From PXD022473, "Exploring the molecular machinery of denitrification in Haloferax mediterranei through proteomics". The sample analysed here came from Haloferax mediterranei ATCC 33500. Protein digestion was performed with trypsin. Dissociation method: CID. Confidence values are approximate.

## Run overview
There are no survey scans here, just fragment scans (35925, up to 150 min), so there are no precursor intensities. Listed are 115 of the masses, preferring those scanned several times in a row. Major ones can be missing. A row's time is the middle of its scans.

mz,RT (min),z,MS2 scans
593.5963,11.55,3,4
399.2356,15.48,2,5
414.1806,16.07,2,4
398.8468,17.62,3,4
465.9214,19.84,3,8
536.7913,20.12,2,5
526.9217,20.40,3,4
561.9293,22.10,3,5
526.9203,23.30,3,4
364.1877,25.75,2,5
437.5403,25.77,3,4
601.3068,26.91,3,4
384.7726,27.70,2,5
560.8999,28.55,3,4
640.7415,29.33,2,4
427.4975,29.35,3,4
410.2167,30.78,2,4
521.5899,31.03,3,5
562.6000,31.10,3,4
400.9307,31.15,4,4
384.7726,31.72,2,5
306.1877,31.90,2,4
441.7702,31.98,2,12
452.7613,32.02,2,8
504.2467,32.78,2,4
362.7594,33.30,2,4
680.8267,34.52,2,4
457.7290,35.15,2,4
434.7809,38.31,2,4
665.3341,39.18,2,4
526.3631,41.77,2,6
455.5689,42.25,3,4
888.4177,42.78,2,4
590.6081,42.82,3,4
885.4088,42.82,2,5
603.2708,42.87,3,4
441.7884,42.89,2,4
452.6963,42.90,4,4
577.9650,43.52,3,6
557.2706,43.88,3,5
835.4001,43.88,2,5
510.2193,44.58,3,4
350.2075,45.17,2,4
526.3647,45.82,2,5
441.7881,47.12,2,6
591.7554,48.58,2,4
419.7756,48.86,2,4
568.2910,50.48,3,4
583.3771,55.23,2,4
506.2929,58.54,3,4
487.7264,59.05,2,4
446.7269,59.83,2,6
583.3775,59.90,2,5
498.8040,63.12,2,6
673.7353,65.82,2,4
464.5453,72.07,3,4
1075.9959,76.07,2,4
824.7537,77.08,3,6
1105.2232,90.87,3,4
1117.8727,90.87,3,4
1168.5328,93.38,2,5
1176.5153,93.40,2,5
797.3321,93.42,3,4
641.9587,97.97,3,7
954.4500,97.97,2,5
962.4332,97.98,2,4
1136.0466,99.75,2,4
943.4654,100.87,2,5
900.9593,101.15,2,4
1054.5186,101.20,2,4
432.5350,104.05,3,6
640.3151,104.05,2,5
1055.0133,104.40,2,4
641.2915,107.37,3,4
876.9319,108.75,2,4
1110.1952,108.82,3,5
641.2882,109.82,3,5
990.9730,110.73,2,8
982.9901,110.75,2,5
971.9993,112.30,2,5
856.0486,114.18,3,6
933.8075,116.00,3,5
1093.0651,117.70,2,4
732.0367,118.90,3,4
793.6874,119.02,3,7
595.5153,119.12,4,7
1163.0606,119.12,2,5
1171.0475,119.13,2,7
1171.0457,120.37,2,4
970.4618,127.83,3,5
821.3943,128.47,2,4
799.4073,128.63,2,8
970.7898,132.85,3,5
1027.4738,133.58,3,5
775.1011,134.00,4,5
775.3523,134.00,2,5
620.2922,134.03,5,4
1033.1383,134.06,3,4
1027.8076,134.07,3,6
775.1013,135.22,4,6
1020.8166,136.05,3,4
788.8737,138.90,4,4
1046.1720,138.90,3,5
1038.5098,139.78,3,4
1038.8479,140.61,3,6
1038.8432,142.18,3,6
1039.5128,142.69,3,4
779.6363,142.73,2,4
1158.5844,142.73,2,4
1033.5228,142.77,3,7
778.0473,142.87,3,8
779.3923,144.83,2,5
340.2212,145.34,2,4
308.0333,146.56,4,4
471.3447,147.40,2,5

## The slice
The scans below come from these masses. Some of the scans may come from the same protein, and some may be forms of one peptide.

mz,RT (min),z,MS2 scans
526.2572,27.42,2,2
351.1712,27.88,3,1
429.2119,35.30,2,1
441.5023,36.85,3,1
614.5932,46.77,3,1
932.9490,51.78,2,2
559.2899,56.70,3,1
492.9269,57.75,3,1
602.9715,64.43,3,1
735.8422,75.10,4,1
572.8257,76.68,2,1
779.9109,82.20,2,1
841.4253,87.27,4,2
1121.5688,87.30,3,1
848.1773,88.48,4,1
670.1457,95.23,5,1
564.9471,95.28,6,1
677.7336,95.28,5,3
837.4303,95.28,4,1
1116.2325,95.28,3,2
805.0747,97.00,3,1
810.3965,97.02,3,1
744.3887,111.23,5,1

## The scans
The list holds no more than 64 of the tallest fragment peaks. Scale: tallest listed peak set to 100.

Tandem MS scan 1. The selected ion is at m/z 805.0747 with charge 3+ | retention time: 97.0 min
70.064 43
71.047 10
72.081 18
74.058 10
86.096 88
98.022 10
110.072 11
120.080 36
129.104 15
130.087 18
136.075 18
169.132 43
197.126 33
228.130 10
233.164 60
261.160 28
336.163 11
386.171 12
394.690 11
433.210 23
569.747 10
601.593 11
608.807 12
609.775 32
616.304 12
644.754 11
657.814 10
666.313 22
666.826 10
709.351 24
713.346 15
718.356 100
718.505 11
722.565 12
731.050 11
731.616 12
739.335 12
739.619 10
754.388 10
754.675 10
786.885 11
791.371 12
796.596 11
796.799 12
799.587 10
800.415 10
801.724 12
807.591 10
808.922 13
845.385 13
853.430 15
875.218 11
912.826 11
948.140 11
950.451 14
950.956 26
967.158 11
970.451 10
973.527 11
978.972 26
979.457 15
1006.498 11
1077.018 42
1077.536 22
Candidates:
- FLPVGPIYPDNDQLIYIGNDK, carrying a sodium ion in place of a proton (+21.982 Da) at an undetermined site: toss-up
Ion assignments: 70.064 -> imm. P, 72.081 -> imm. V, 86.096 -> imm. L/I, 120.080 -> imm. F, 129.104 -> y1-H2O, 130.087 -> y1-NH3, 136.075 -> imm. Y, 233.164 -> a2, 261.160 -> b2, 433.210 -> y4, 657.814 -> y11++, 709.351 -> y6, 718.356 -> y19+++, 845.385 -> y14++, 950.451 -> y16++, 950.956 -> y16++ M+1, 970.451 -> y17-NH3++, 978.972 -> y17++, 1077.018 -> y19++

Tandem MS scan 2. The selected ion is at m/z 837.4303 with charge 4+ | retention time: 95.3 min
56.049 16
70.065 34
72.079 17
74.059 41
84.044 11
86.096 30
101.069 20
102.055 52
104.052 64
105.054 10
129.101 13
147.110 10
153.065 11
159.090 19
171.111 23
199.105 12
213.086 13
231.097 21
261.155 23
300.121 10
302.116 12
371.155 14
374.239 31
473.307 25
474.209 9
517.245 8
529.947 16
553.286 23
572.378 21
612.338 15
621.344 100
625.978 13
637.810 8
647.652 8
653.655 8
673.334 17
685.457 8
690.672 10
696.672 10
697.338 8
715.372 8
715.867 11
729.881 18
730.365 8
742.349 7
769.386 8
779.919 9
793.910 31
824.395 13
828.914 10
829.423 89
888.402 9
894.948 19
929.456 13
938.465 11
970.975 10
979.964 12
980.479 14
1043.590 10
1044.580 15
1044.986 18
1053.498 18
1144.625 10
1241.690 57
Candidates:
- IDVHYNPGHIQAIQAMSTEPTGDWLVVLNK: near certain
Ion assignments: 70.065 -> imm. P, 72.079 -> imm. V, 74.059 -> y1++, 84.044 -> imm. E-H2O, 86.096 -> imm. L/I, 102.055 -> imm. E, 104.052 -> imm. M, 105.054 -> imm. M M+1, 129.101 -> y1-H2O, 147.110 -> y1, 159.090 -> imm. W, 171.111 -> internal-PT-CO, 199.105 -> internal-PT, 213.086 -> internal-TE-H2O, 231.097 -> internal-TE, 261.155 -> y2, 302.116 -> internal-DW, 371.155 -> internal-PTGD, 374.239 -> y3, 473.307 -> y4, 517.245 -> b9++, 553.286 -> b15+++, 572.378 -> y5, 612.338 -> y11-H2O++, 621.344 -> y11++, 625.978 -> b17+++, 637.810 -> b11++, 673.334 -> b12++, 685.457 -> y6, 729.881 -> b13++, 742.349 -> b6, 779.919 -> y14++, 793.910 -> b14++, 829.423 -> b15++, 894.948 -> b16++, 929.456 -> b17-H2O++, 938.465 -> b17++, 979.964 -> b18-H2O++, 980.479 -> b18-NH3++, 1043.590 -> y9, 1044.986 -> b19-NH3++, 1053.498 -> b19++, 1144.625 -> y10, 1241.690 -> y11

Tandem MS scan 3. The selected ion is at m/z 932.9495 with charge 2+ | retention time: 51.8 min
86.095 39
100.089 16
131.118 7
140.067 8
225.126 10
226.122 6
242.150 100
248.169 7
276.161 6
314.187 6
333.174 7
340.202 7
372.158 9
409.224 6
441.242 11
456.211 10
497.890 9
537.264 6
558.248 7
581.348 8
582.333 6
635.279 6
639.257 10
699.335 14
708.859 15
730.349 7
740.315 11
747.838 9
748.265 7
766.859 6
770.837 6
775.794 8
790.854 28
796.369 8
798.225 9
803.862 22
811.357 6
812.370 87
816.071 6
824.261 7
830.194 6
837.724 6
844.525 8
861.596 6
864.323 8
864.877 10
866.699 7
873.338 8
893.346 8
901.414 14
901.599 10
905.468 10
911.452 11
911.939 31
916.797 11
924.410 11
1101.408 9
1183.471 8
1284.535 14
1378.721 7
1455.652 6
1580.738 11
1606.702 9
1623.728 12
Candidates:
- IQPAK[+43.0058]TWDAADYEGEK: very likely
Ion assignments: 86.095 -> imm. L/I, 225.126 -> b2-NH3, 226.122 -> internal-QP, 242.150 -> b2, 276.161 -> y2, 333.174 -> y3, 340.202 -> internal-PAK[+43.0058], 581.348 -> b5, 740.315 -> y6, 766.859 -> b13++, 803.862 -> y14-NH3++, 811.357 -> y7, 812.370 -> y14++, 924.410 -> parent-NH3++, 1183.471 -> y10, 1284.535 -> y11, 1455.652 -> y12, 1606.702 -> y14-NH3, 1623.728 -> y14

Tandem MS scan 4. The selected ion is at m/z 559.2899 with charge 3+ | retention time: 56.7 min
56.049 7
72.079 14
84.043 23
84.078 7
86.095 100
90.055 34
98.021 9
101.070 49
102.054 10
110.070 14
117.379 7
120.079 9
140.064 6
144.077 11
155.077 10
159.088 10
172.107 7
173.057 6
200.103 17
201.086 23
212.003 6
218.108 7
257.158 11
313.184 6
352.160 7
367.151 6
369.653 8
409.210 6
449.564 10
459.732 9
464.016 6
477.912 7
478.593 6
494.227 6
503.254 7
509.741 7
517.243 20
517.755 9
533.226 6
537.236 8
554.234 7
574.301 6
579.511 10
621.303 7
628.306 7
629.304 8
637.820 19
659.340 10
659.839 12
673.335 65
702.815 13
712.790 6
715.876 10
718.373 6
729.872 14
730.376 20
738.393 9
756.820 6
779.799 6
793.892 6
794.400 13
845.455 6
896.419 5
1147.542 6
Compared with scan 2, this peptide measures about 1670.84 Da lighter. The peaks in common include scan 2's b9++, b11++, b12++, b13++ and b14++.
Candidates:
- IDVHYNPGHIQAIQA: near certain
Ion assignments: 72.079 -> imm. V, 84.043 -> imm. Q-NH3, 86.095 -> imm. L/I, 90.055 -> y1, 101.070 -> imm. Q, 110.070 -> imm. H, 200.103 -> y2-H2O, 201.086 -> y2-NH3, 313.184 -> y3-H2O, 352.160 -> internal-DVH, 517.243 -> b9++, 628.306 -> b5, 629.304 -> b11-NH3++, 637.820 -> b11++, 673.335 -> b12++, 729.872 -> b13++, 730.376 -> b13++ M+1, 793.892 -> b14++, 896.419 -> b8

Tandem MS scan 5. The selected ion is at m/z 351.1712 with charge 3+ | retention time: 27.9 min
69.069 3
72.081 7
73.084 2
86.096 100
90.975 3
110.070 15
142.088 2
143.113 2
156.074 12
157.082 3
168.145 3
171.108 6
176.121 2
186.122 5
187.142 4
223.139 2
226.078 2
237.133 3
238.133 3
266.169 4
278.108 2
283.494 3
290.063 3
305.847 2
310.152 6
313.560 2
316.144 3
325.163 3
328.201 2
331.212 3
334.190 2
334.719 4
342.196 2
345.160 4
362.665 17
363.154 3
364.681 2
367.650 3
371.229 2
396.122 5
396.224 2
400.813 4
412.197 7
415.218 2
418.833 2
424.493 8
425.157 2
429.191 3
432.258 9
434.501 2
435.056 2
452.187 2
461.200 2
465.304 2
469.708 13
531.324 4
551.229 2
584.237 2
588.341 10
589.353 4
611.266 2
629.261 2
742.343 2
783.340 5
Candidates:
- IDVHYNPGH: very likely
Ion assignments: 72.081 -> imm. V, 86.096 -> imm. L/I, 110.070 -> imm. H, 156.074 -> y1, 237.133 -> internal-VH, 310.152 -> y3, 345.160 -> parent-H2O+++, 362.665 -> y6++, 412.197 -> y7++, 461.200 -> y8-NH3++, 469.708 -> y8++, 742.343 -> b6

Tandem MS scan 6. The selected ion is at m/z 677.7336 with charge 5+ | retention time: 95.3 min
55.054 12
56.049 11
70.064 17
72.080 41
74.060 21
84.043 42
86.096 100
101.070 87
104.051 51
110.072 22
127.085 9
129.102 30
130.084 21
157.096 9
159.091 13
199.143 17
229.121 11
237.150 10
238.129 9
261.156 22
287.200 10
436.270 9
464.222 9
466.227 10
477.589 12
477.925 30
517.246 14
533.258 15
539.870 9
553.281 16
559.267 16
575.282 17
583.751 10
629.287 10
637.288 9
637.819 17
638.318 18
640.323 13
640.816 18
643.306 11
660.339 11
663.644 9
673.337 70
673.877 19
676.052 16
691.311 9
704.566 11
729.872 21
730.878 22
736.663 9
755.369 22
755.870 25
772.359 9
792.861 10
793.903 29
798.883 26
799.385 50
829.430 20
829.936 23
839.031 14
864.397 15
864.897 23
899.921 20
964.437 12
Candidates:
- IDVHYNPGHIQAIQAMSTEPTGDWLVVLNK with a calcium ion in place of two protons (+37.947 Da); the site is not settled: toss-up
Ion assignments: 70.064 -> imm. P, 72.080 -> imm. V, 74.060 -> y1++, 84.043 -> imm. E-H2O, 86.096 -> imm. L/I, 101.070 -> imm. Q, 104.051 -> imm. M, 110.072 -> imm. H, 129.102 -> y1-H2O, 130.084 -> y1-NH3, 159.091 -> imm. W, 199.143 -> internal-VV, 229.121 -> b2, 261.156 -> y2, 436.270 -> y7++, 517.246 -> b9++, 553.281 -> b15+++, 637.819 -> b11++, 638.318 -> b11++ M+1, 640.323 -> y11++, 673.337 -> b12++, 729.872 -> b13++, 755.369 -> y13++, 755.870 -> y13++ M+1, 793.903 -> b14++, 798.883 -> y14++, 799.385 -> y14++ M+1, 829.430 -> b15++, 829.936 -> b15++ M+1, 864.397 -> y15++, 864.897 -> y15++ M+1, 899.921 -> y16++

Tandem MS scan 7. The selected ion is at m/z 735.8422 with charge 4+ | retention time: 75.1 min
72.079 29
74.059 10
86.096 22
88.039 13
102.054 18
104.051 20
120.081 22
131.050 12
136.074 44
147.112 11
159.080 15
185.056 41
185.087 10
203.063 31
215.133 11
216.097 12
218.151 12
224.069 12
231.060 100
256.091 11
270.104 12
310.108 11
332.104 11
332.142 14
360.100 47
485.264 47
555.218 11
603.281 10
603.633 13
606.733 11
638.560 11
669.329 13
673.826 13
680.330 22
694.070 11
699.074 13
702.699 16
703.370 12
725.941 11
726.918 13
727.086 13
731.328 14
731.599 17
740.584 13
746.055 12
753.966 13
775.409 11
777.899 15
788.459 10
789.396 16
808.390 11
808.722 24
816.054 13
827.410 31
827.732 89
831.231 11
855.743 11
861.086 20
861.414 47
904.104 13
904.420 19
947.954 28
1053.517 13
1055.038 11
Candidates:
- DDETGGMELVSDHPVYPEPHDAIFAAK: very likely
Ion assignments: 72.079 -> imm. V, 74.059 -> y1++, 86.096 -> imm. L/I, 88.039 -> a1, 102.054 -> imm. E, 104.051 -> imm. M, 120.081 -> imm. F, 136.074 -> imm. Y, 147.112 -> y1, 203.063 -> a2, 216.097 -> internal-TGG, 218.151 -> y2, 231.060 -> b2, 332.104 -> a3, 360.100 -> b3, 485.264 -> y9++, 702.699 -> y19+++, 731.328 -> parent-H2O++++, 777.899 -> y14++, 789.396 -> y21+++, 808.390 -> y22+++, 808.722 -> y22+++ M+1, 827.410 -> y23+++, 861.086 -> y24+++, 861.414 -> y24+++ M+1, 904.104 -> y25+++, 1053.517 -> y19++

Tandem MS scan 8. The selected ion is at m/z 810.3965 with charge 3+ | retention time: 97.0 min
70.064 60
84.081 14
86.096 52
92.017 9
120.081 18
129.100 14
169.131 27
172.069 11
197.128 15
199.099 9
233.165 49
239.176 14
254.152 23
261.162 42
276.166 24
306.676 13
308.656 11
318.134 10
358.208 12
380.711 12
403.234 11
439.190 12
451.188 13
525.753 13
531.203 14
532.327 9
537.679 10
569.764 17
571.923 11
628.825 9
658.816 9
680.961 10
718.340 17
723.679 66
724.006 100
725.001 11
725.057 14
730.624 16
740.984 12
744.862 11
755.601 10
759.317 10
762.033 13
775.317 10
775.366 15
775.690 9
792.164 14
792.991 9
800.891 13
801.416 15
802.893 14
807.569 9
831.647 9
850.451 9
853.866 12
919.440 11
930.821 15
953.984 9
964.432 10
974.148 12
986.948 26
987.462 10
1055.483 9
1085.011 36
Candidates: unidentified

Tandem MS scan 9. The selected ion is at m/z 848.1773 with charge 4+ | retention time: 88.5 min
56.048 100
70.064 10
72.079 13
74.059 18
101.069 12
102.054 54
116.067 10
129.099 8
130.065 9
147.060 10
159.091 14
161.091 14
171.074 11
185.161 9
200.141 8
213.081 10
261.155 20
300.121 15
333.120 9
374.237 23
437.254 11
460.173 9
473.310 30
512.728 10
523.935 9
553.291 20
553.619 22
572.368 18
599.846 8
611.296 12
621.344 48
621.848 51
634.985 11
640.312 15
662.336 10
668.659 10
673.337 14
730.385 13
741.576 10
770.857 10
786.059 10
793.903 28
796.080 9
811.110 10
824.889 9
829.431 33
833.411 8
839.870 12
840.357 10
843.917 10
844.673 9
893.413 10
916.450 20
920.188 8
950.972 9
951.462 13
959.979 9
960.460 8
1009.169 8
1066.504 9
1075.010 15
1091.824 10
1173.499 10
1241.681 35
Candidates: unknown

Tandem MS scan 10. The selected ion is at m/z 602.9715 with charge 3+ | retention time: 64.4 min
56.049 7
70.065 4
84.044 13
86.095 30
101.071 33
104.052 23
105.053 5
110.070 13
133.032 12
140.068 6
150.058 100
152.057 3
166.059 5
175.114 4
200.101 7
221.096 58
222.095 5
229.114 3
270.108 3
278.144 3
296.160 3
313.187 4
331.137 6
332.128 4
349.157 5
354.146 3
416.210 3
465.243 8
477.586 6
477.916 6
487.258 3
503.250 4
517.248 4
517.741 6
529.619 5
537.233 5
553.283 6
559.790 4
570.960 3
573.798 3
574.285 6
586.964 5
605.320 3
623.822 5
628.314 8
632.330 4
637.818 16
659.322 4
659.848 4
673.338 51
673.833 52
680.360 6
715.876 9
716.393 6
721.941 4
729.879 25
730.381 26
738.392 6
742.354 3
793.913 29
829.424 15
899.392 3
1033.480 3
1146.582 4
Against scan 4, this peptide measures about 131.04 Da heavier. Recurring here: scan 4's b5, b9++, b11++, b12++ and b13++. Shifted by that mass: that scan's y1 to 221.096 (y2 here).
Candidates:
- IDVHYNPGHIQAIQAM: near certain
Ion assignments: 70.065 -> imm. P, 84.044 -> imm. Q-NH3, 86.095 -> imm. L/I, 101.071 -> imm. Q, 104.052 -> imm. M, 110.070 -> imm. H, 150.058 -> y1, 221.096 -> y2, 229.114 -> b2, 313.187 -> internal-IQA, 332.128 -> y3-NH3, 349.157 -> y3, 465.243 -> b4, 517.248 -> b9++, 573.798 -> b10++, 628.314 -> b5, 637.818 -> b11++, 673.338 -> b12++, 729.879 -> b13++, 730.381 -> b13++ M+1, 742.354 -> b6, 793.913 -> b14++, 829.424 -> b15++, 1033.480 -> b9, 1146.582 -> b10

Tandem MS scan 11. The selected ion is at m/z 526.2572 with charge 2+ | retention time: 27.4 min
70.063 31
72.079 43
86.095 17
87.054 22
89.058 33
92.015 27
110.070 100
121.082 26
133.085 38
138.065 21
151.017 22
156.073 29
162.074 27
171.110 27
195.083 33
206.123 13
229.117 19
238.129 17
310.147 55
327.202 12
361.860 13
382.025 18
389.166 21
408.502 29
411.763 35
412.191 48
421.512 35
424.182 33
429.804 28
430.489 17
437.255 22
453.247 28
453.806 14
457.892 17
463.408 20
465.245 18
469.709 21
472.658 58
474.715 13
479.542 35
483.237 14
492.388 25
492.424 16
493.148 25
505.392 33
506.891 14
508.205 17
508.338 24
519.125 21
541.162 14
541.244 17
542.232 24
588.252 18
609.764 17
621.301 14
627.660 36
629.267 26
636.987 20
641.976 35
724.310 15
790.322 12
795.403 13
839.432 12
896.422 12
Same neutral mass as scan 5, at another charge and at about the same time. Recurring here: scan 5's y1, y3, y7++ and y8++.
Candidates:
- IDVHYNPGH: likely
Ion assignments: 70.063 -> imm. P, 72.079 -> imm. V, 86.095 -> imm. L/I, 87.054 -> imm. N, 110.070 -> imm. H, 138.065 -> y1-H2O, 156.073 -> y1, 229.117 -> b2, 310.147 -> y3, 412.191 -> y7++, 465.245 -> b4, 469.709 -> y8++, 724.310 -> y6, 896.422 -> b8

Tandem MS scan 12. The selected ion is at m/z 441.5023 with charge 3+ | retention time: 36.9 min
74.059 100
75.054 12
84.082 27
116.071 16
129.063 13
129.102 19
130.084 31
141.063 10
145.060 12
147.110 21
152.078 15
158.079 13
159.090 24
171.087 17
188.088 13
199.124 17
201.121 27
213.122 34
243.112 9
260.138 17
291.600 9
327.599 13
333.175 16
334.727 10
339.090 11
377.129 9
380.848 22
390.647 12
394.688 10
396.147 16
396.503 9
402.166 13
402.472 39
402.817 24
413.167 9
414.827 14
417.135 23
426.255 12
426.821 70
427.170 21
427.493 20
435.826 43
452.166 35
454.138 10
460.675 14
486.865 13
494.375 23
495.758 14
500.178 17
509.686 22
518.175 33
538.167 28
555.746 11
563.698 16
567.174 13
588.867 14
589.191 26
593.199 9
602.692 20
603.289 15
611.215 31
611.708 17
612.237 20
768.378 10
Candidates:
- TWDAADYEGEK, carrying a calcium ion in place of two protons (+37.947 Da) at an undetermined site: very likely
Ion assignments: 74.059 -> y1++, 129.102 -> y1-H2O, 130.084 -> y1-NH3, 147.110 -> y1, 159.090 -> imm. W, 260.138 -> a2, 333.175 -> y3, 435.826 -> parent-NH3+++, 460.675 -> y8++, 518.175 -> y9++, 602.692 -> y10-NH3++, 611.215 -> y10++

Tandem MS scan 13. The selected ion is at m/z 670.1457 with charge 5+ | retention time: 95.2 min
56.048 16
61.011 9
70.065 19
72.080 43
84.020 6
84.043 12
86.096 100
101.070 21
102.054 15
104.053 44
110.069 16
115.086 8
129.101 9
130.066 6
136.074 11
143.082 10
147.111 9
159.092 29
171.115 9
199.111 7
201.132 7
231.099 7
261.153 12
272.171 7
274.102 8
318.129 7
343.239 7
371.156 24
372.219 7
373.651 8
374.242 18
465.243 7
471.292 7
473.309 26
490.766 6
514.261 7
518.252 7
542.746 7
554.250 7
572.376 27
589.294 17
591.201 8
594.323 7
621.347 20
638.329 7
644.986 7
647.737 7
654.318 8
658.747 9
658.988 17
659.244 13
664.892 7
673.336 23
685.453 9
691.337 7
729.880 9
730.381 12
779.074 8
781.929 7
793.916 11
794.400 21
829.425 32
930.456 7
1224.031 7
The same neutral mass as scan 2, at another charge and at about the same time. The peaks in common include scan 2's b15++, y1, y2, y3, y4, y5, y6 and y11++.
Candidates:
- IDVHYNPGHIQAIQAMSTEPTGDWLVVLNK: very likely
Ion assignments: 70.065 -> imm. P, 72.080 -> imm. V, 84.043 -> imm. E-H2O, 86.096 -> imm. L/I, 101.070 -> imm. Q, 102.054 -> imm. E, 104.053 -> imm. M, 110.069 -> imm. H, 129.101 -> y1-H2O, 136.074 -> imm. Y, 147.111 -> y1, 159.092 -> imm. W, 231.099 -> internal-TE, 261.153 -> y2, 274.102 -> internal-TGD, 318.129 -> internal-STE, 343.239 -> y6++, 371.156 -> internal-PTGD, 374.242 -> y3, 465.243 -> b4, 473.309 -> y4, 572.376 -> y5, 621.347 -> y11++, 673.336 -> b12++, 685.453 -> y6, 729.880 -> b13++, 730.381 -> b13++ M+1, 793.916 -> b14++, 829.425 -> b15++

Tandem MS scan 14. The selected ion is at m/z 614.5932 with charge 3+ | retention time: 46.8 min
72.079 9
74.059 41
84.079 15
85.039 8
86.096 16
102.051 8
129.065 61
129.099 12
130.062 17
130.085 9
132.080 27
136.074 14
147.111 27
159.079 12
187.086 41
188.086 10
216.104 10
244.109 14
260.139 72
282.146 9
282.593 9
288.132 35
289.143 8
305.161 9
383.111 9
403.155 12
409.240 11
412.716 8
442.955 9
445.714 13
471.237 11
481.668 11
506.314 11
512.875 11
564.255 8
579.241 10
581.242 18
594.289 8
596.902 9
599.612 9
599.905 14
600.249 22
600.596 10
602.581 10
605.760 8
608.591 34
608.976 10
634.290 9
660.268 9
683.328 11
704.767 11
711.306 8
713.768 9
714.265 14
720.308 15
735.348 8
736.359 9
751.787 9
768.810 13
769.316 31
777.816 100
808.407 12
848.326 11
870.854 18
Candidates:
- TWDAADYEGEKEYVK, carrying a potassium ion in place of a proton (+37.956 Da) at an undetermined site: long shot
Ion assignments: 72.079 -> imm. V, 74.059 -> y1++, 84.079 -> imm. K-NH3, 130.085 -> y1-NH3, 136.074 -> imm. Y, 147.111 -> y1, 260.139 -> a2, 288.132 -> b2, 403.155 -> b3, 409.240 -> y3, 564.255 -> y9-NH3++, 608.591 -> parent-H2O+++, 720.308 -> y12++, 768.810 -> y13-H2O++, 777.816 -> y13++, 848.326 -> b14++, 870.854 -> y14++

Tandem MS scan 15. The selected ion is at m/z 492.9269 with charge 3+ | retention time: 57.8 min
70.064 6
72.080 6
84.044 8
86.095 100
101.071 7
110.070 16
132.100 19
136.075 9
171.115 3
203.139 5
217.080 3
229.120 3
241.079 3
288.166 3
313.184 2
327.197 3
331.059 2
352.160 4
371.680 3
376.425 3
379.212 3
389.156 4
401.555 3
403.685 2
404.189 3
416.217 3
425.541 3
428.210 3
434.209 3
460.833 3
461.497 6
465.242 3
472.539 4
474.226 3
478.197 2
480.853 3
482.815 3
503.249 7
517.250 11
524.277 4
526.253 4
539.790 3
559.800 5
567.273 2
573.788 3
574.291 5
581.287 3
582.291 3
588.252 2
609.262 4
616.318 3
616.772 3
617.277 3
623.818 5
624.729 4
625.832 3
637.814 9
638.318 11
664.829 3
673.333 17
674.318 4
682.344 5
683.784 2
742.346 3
Compared with scan 4, the neutral mass is about 199.09 Da lighter. The peaks in common include scan 4's b9++, b11++ and b12++.
Candidates:
- IDVHYNPGHIQAI: near certain
Ion assignments: 70.064 -> imm. P, 72.080 -> imm. V, 84.044 -> imm. Q-NH3, 86.095 -> imm. L/I, 101.071 -> imm. Q, 110.070 -> imm. H, 132.100 -> y1, 136.075 -> imm. Y, 203.139 -> y2, 229.120 -> b2, 352.160 -> internal-DVH, 371.680 -> b6++, 465.242 -> b4, 517.250 -> b9++, 573.788 -> b10++, 616.318 -> y11-NH3++, 637.814 -> b11++, 638.318 -> b11++ M+1, 664.829 -> b12-NH3++, 673.333 -> b12++, 682.344 -> y12++, 742.346 -> b6

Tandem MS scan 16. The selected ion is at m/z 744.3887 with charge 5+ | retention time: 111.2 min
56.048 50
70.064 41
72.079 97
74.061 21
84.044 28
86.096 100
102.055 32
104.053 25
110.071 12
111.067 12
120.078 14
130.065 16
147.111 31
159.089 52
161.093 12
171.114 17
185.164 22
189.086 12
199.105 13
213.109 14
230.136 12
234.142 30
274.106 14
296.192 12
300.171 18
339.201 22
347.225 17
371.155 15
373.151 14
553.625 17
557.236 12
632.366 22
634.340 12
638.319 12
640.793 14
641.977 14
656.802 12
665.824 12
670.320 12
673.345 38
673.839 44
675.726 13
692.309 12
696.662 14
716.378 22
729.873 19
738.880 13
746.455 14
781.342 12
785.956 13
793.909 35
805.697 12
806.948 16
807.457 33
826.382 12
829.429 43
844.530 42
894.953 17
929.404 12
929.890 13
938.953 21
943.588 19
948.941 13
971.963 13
Candidates:
- IDVHYNPGHIQAIQAMSTEPTGDWLVVLNK[+43.0058]LSK: long shot
Ion assignments: 70.064 -> imm. P, 72.079 -> imm. V, 74.061 -> y1++, 84.044 -> imm. E-H2O, 86.096 -> imm. L/I, 102.055 -> imm. E, 104.053 -> imm. M, 110.071 -> imm. H, 147.111 -> y1, 159.089 -> imm. W, 171.114 -> internal-PT-CO, 189.086 -> internal-ST, 199.105 -> internal-PT, 234.142 -> y2, 300.171 -> internal-WL, 347.225 -> y3, 371.155 -> internal-PTGD, 557.236 -> internal-PTGDW, 632.366 -> y5, 670.320 -> internal-PTGDWL, 673.345 -> b12++, 729.873 -> b13++, 793.909 -> b14++, 806.948 -> y14++, 829.429 -> b15++, 844.530 -> y7, 894.953 -> b16++, 943.588 -> y8

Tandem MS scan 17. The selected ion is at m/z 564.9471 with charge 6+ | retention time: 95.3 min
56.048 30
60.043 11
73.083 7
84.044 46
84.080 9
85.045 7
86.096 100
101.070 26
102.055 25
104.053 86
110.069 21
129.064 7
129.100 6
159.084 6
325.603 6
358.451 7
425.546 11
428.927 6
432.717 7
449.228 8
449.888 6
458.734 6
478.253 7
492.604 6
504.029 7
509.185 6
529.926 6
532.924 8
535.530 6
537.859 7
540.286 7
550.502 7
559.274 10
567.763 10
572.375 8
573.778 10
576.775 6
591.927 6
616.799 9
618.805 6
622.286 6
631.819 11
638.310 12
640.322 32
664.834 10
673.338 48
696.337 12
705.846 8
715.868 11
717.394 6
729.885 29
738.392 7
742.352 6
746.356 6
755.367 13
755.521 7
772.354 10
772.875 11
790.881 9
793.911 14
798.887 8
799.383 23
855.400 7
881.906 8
Candidates:
- IDVHYNPGHIQAIQAMSTEPTGDWLVVLNK, carrying a calcium ion in place of two protons (+37.947 Da) at an undetermined site: toss-up
Ion assignments: 84.044 -> imm. E-H2O, 84.080 -> imm. K-NH3, 86.096 -> imm. L/I, 101.070 -> imm. Q, 102.055 -> imm. E, 104.053 -> imm. M, 110.069 -> imm. H, 425.546 -> b11+++, 449.228 -> b12+++, 572.375 -> y5, 573.778 -> b10++, 631.819 -> y11-NH3++, 640.322 -> y11++, 664.834 -> b12-NH3++, 673.338 -> b12++, 696.337 -> y12-NH3++, 729.885 -> b13++, 742.352 -> b6, 746.356 -> y13-H2O++, 755.367 -> y13++, 793.911 -> b14++, 798.887 -> y14++, 855.400 -> y15-H2O++

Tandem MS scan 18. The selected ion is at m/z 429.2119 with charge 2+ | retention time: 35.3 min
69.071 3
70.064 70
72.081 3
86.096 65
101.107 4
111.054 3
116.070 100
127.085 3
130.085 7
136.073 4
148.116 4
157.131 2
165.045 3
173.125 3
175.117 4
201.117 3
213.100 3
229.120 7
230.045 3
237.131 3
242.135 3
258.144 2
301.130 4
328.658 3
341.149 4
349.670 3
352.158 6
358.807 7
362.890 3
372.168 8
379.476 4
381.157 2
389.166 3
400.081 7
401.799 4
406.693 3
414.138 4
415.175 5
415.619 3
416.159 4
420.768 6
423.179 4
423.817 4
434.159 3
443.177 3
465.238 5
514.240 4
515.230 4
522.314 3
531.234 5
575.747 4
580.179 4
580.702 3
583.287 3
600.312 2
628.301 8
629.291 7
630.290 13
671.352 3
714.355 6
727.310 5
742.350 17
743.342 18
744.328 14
Against scan 15, the neutral mass is about 619.35 Da lighter. Shared peaks include scan 15's b2, b4 and b6.
Candidates:
- IDVHYNP: very likely
Ion assignments: 70.064 -> imm. P, 72.081 -> imm. V, 86.096 -> imm. L/I, 116.070 -> y1, 136.073 -> imm. Y, 229.120 -> b2, 301.130 -> internal-HY, 352.158 -> internal-DVH, 465.238 -> b4, 514.240 -> internal-VHYN, 600.312 -> a5, 628.301 -> b5, 714.355 -> a6, 727.310 -> y6-NH3, 742.350 -> b6, 744.328 -> y6

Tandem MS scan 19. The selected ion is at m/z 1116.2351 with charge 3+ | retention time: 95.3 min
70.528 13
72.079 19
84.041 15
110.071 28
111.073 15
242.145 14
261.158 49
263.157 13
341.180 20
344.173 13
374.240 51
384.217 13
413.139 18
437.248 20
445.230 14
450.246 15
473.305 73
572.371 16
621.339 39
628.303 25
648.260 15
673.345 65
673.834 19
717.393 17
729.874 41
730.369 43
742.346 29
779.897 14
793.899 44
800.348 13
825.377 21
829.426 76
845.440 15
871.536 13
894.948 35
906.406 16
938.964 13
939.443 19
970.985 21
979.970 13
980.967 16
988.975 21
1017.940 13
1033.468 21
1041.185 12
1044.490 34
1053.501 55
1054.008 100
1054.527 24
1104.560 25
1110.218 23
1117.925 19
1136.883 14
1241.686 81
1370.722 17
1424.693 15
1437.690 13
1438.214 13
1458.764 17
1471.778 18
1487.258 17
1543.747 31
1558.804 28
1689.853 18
Same neutral mass as scan 2, at another charge and at about the same time. Shared peaks include that scan's b16++, b19++, y2, y3, y4, y5, y11 and y11++.
Candidates:
- IDVHYNPGHIQAIQAMSTEPTGDWLVVLNK: near certain
Ion assignments: 72.079 -> imm. V, 110.071 -> imm. H, 261.158 -> y2, 374.240 -> y3, 450.246 -> internal-HIQA, 473.305 -> y4, 572.371 -> y5, 621.339 -> y11++, 628.303 -> b5, 673.345 -> b12++, 729.874 -> b13++, 730.369 -> b13++ M+1, 742.346 -> b6, 779.897 -> y14++, 793.899 -> b14++, 829.426 -> b15++, 845.440 -> y15++, 871.536 -> y7, 894.948 -> b16++, 979.970 -> b18-H2O++, 988.975 -> b18++, 1033.468 -> b9, 1044.490 -> b19-H2O++, 1053.501 -> b19++, 1054.008 -> b19++ M+1, 1110.218 -> parent-H2O+++, 1241.686 -> y11, 1370.722 -> y12, 1437.690 -> b26++, 1458.764 -> b13, 1471.778 -> y13, 1487.258 -> b27++, 1543.747 -> b28++, 1558.804 -> y14, 1689.853 -> y15

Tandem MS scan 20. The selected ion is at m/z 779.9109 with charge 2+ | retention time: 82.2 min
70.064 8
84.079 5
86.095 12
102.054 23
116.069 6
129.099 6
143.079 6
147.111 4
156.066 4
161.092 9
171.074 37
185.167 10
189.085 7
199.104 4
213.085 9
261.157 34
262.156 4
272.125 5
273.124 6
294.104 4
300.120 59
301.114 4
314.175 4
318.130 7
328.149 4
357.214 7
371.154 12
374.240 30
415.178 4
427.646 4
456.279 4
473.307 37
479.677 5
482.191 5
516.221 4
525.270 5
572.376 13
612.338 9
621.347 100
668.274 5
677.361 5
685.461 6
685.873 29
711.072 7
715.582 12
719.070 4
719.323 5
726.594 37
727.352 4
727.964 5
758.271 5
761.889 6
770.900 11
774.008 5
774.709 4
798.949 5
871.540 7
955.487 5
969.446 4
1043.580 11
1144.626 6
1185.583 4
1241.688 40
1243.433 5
Relative to scan 19, this peptide measures about 1787.88 Da lighter. The peaks in common include scan 19's y2, y3, y4, y5, y7, y11 and y11++.
Candidates:
- STEPTGDWLVVLNK: near certain
Ion assignments: 70.064 -> imm. P, 84.079 -> imm. K-NH3, 86.095 -> imm. L/I, 102.054 -> imm. E, 147.111 -> y1, 161.092 -> a2, 171.074 -> b2-H2O, 189.085 -> b2, 261.157 -> y2, 300.120 -> b3-H2O, 318.130 -> b3, 328.149 -> internal-TEP, 357.214 -> y3-NH3, 371.154 -> internal-PTGD, 374.240 -> y3, 415.178 -> b4, 456.279 -> y4-NH3, 473.307 -> y4, 516.221 -> b5, 572.376 -> y5, 612.338 -> y11-H2O++, 621.347 -> y11++, 677.361 -> y12-NH3++, 685.461 -> y6, 685.873 -> y12++, 770.900 -> parent-H2O++, 871.540 -> y7, 969.446 -> b9-H2O, 1043.580 -> y9, 1144.626 -> y10, 1185.583 -> b11, 1241.688 -> y11

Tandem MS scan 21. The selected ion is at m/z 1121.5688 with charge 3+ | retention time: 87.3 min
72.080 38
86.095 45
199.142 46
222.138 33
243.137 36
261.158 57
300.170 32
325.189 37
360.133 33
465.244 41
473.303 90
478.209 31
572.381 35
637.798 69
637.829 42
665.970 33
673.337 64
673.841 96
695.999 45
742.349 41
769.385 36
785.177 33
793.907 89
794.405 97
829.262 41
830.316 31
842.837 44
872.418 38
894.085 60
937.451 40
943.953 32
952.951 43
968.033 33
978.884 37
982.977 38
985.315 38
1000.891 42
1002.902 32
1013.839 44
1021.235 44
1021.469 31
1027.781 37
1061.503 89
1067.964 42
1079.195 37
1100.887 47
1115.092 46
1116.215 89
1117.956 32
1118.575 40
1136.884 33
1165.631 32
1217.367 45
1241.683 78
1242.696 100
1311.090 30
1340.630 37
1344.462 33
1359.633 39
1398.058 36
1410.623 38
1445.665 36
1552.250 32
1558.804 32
Compared with scan 13, the neutral mass is about 15.99 Da heavier. The peaks in common include that scan's b4, b12++, b14++, y2, y4 and y5.
Candidates:
- IDVHYNPGHIQAIQAM[+15.9949]STEPTGDWLVVLNK: very likely
Ion assignments: 72.080 -> imm. V, 86.095 -> imm. L/I, 261.158 -> y2, 465.244 -> b4, 473.303 -> y4, 572.381 -> y5, 637.829 -> b11++, 673.337 -> b12++, 673.841 -> b12++ M+1, 742.349 -> b6, 793.907 -> b14++, 794.405 -> b14++ M+1, 937.451 -> b17-H2O++, 943.953 -> y17-H2O++, 1061.503 -> b19++, 1241.683 -> y11, 1242.696 -> y11 M+1, 1558.804 -> y14

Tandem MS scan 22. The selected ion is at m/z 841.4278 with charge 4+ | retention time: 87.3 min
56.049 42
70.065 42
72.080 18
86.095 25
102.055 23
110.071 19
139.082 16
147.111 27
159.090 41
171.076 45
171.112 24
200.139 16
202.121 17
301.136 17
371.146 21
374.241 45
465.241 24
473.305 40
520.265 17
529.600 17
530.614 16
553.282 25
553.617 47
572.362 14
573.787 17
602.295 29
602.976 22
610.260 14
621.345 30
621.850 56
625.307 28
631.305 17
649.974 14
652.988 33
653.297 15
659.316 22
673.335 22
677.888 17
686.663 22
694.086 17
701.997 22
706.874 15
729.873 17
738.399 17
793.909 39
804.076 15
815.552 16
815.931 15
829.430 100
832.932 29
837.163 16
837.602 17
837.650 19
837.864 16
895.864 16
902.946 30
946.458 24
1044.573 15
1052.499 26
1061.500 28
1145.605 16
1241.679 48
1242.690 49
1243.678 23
The same neutral mass as scan 21, in a different charge state and at about the same time. The peaks in common include that scan's b4, b12++, b14++, b19++, y4 and y11.
Candidates:
- IDVHYNPGHIQAIQAM[+15.9949]STEPTGDWLVVLNK: very likely
Ion assignments: 70.065 -> imm. P, 72.080 -> imm. V, 86.095 -> imm. L/I, 102.055 -> imm. E, 110.071 -> imm. H, 147.111 -> y1, 159.090 -> imm. W, 374.241 -> y3, 465.241 -> b4, 473.305 -> y4, 529.600 -> b14+++, 553.282 -> b15+++, 553.617 -> b15+++ M+1, 573.787 -> b10++, 602.295 -> b16+++, 621.345 -> y11++, 631.305 -> b17+++, 673.335 -> b12++, 729.873 -> b13++, 793.909 -> b14++, 829.430 -> b15++, 837.163 -> parent-NH3++++, 902.946 -> b16++, 946.458 -> b17++, 1052.499 -> b19-H2O++, 1061.500 -> b19++, 1241.679 -> y11, 1242.690 -> y11 M+1

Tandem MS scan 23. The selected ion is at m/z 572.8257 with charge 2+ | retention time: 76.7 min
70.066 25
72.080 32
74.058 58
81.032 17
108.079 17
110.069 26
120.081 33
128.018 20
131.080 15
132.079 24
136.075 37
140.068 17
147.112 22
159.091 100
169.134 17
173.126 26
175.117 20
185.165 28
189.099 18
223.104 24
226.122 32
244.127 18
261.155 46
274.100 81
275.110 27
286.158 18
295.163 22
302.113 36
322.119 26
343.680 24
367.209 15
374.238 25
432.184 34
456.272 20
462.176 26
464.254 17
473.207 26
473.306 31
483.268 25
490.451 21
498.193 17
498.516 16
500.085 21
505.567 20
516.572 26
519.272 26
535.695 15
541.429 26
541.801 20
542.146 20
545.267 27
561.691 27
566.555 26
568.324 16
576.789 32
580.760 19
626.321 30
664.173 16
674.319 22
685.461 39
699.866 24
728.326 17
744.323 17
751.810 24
Compared with scan 20, this peptide measures about 414.17 Da lighter. Recurring here: scan 20's y1, y2, y3, y4 and y6.
Candidates:
- TGDWLVVLNK: near certain
Ion assignments: 72.080 -> imm. V, 131.080 -> a2, 147.112 -> y1, 159.091 -> imm. W, 244.127 -> y2-NH3, 261.155 -> y2, 274.100 -> b3, 374.238 -> y3, 473.306 -> y4, 685.461 -> y6

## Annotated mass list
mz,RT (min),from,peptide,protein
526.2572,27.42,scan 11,IDVHYNPGH (uncertain),"nosZ, if the peptide is right"
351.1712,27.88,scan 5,IDVHYNPGH,nosZ
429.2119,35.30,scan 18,IDVHYNP,nosZ
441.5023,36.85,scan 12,"TWDAADYEGEK and a calcium ion in place of two protons (+37.947 Da), position not fixed by the fragments",nosZ
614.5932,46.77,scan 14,TWDAADYEGEKEYVK with a potassium ion in place of a proton (+37.956 Da) (unlocalised) (only a guess),"nosZ, if the peptide is right"
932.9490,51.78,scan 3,IQPAK[+43.0058]TWDAADYEGEK,nosZ
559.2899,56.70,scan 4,IDVHYNPGHIQAIQA,nosZ
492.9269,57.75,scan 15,IDVHYNPGHIQAI,nosZ
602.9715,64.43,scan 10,IDVHYNPGHIQAIQAM,nosZ
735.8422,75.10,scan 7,DDETGGMELVSDHPVYPEPHDAIFAAK,nosZ
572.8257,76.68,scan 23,TGDWLVVLNK,nosZ
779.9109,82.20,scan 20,STEPTGDWLVVLNK,nosZ
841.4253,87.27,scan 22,IDVHYNPGHIQAIQAM[+15.9949]STEPTGDWLVVLNK,nosZ
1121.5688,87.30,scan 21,IDVHYNPGHIQAIQAM[+15.9949]STEPTGDWLVVLNK,nosZ
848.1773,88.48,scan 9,unknown,-
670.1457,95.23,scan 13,IDVHYNPGHIQAIQAMSTEPTGDWLVVLNK,nosZ
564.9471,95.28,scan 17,"IDVHYNPGHIQAIQAMSTEPTGDWLVVLNK plus a calcium ion in place of two protons (+37.947 Da), site not determined (only a guess)","nosZ, if the peptide is right"
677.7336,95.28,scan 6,"IDVHYNPGHIQAIQAMSTEPTGDWLVVLNK and a calcium ion in place of two protons (+37.947 Da), position not fixed by the fragments (only a guess)","nosZ, if the peptide is right"
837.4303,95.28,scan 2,IDVHYNPGHIQAIQAMSTEPTGDWLVVLNK,nosZ
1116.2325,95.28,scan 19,IDVHYNPGHIQAIQAMSTEPTGDWLVVLNK,nosZ
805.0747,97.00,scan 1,"FLPVGPIYPDNDQLIYIGNDK plus a sodium ion in place of a proton (+21.982 Da), site not determined (only a guess)","nosZ, if the peptide is right"
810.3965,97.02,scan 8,unknown,-
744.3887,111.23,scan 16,IDVHYNPGHIQAIQAMSTEPTGDWLVVLNK[+43.0058]LSK (only a guess),"nosZ, if the peptide is right"

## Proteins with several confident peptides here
- Scans 2, 3, 4, 5, 7, 10, 12, 13, 15, 18, 19, 20, 21, 22 and 23: 11 peptides of Nitrous-oxide reductase (nosZ, I3R9L6). These scans cover residues 457-486, 513-539 and 542-557 of its 670 residues. Scans 1, 6, 11, 14, 16 and 17 may belong here too.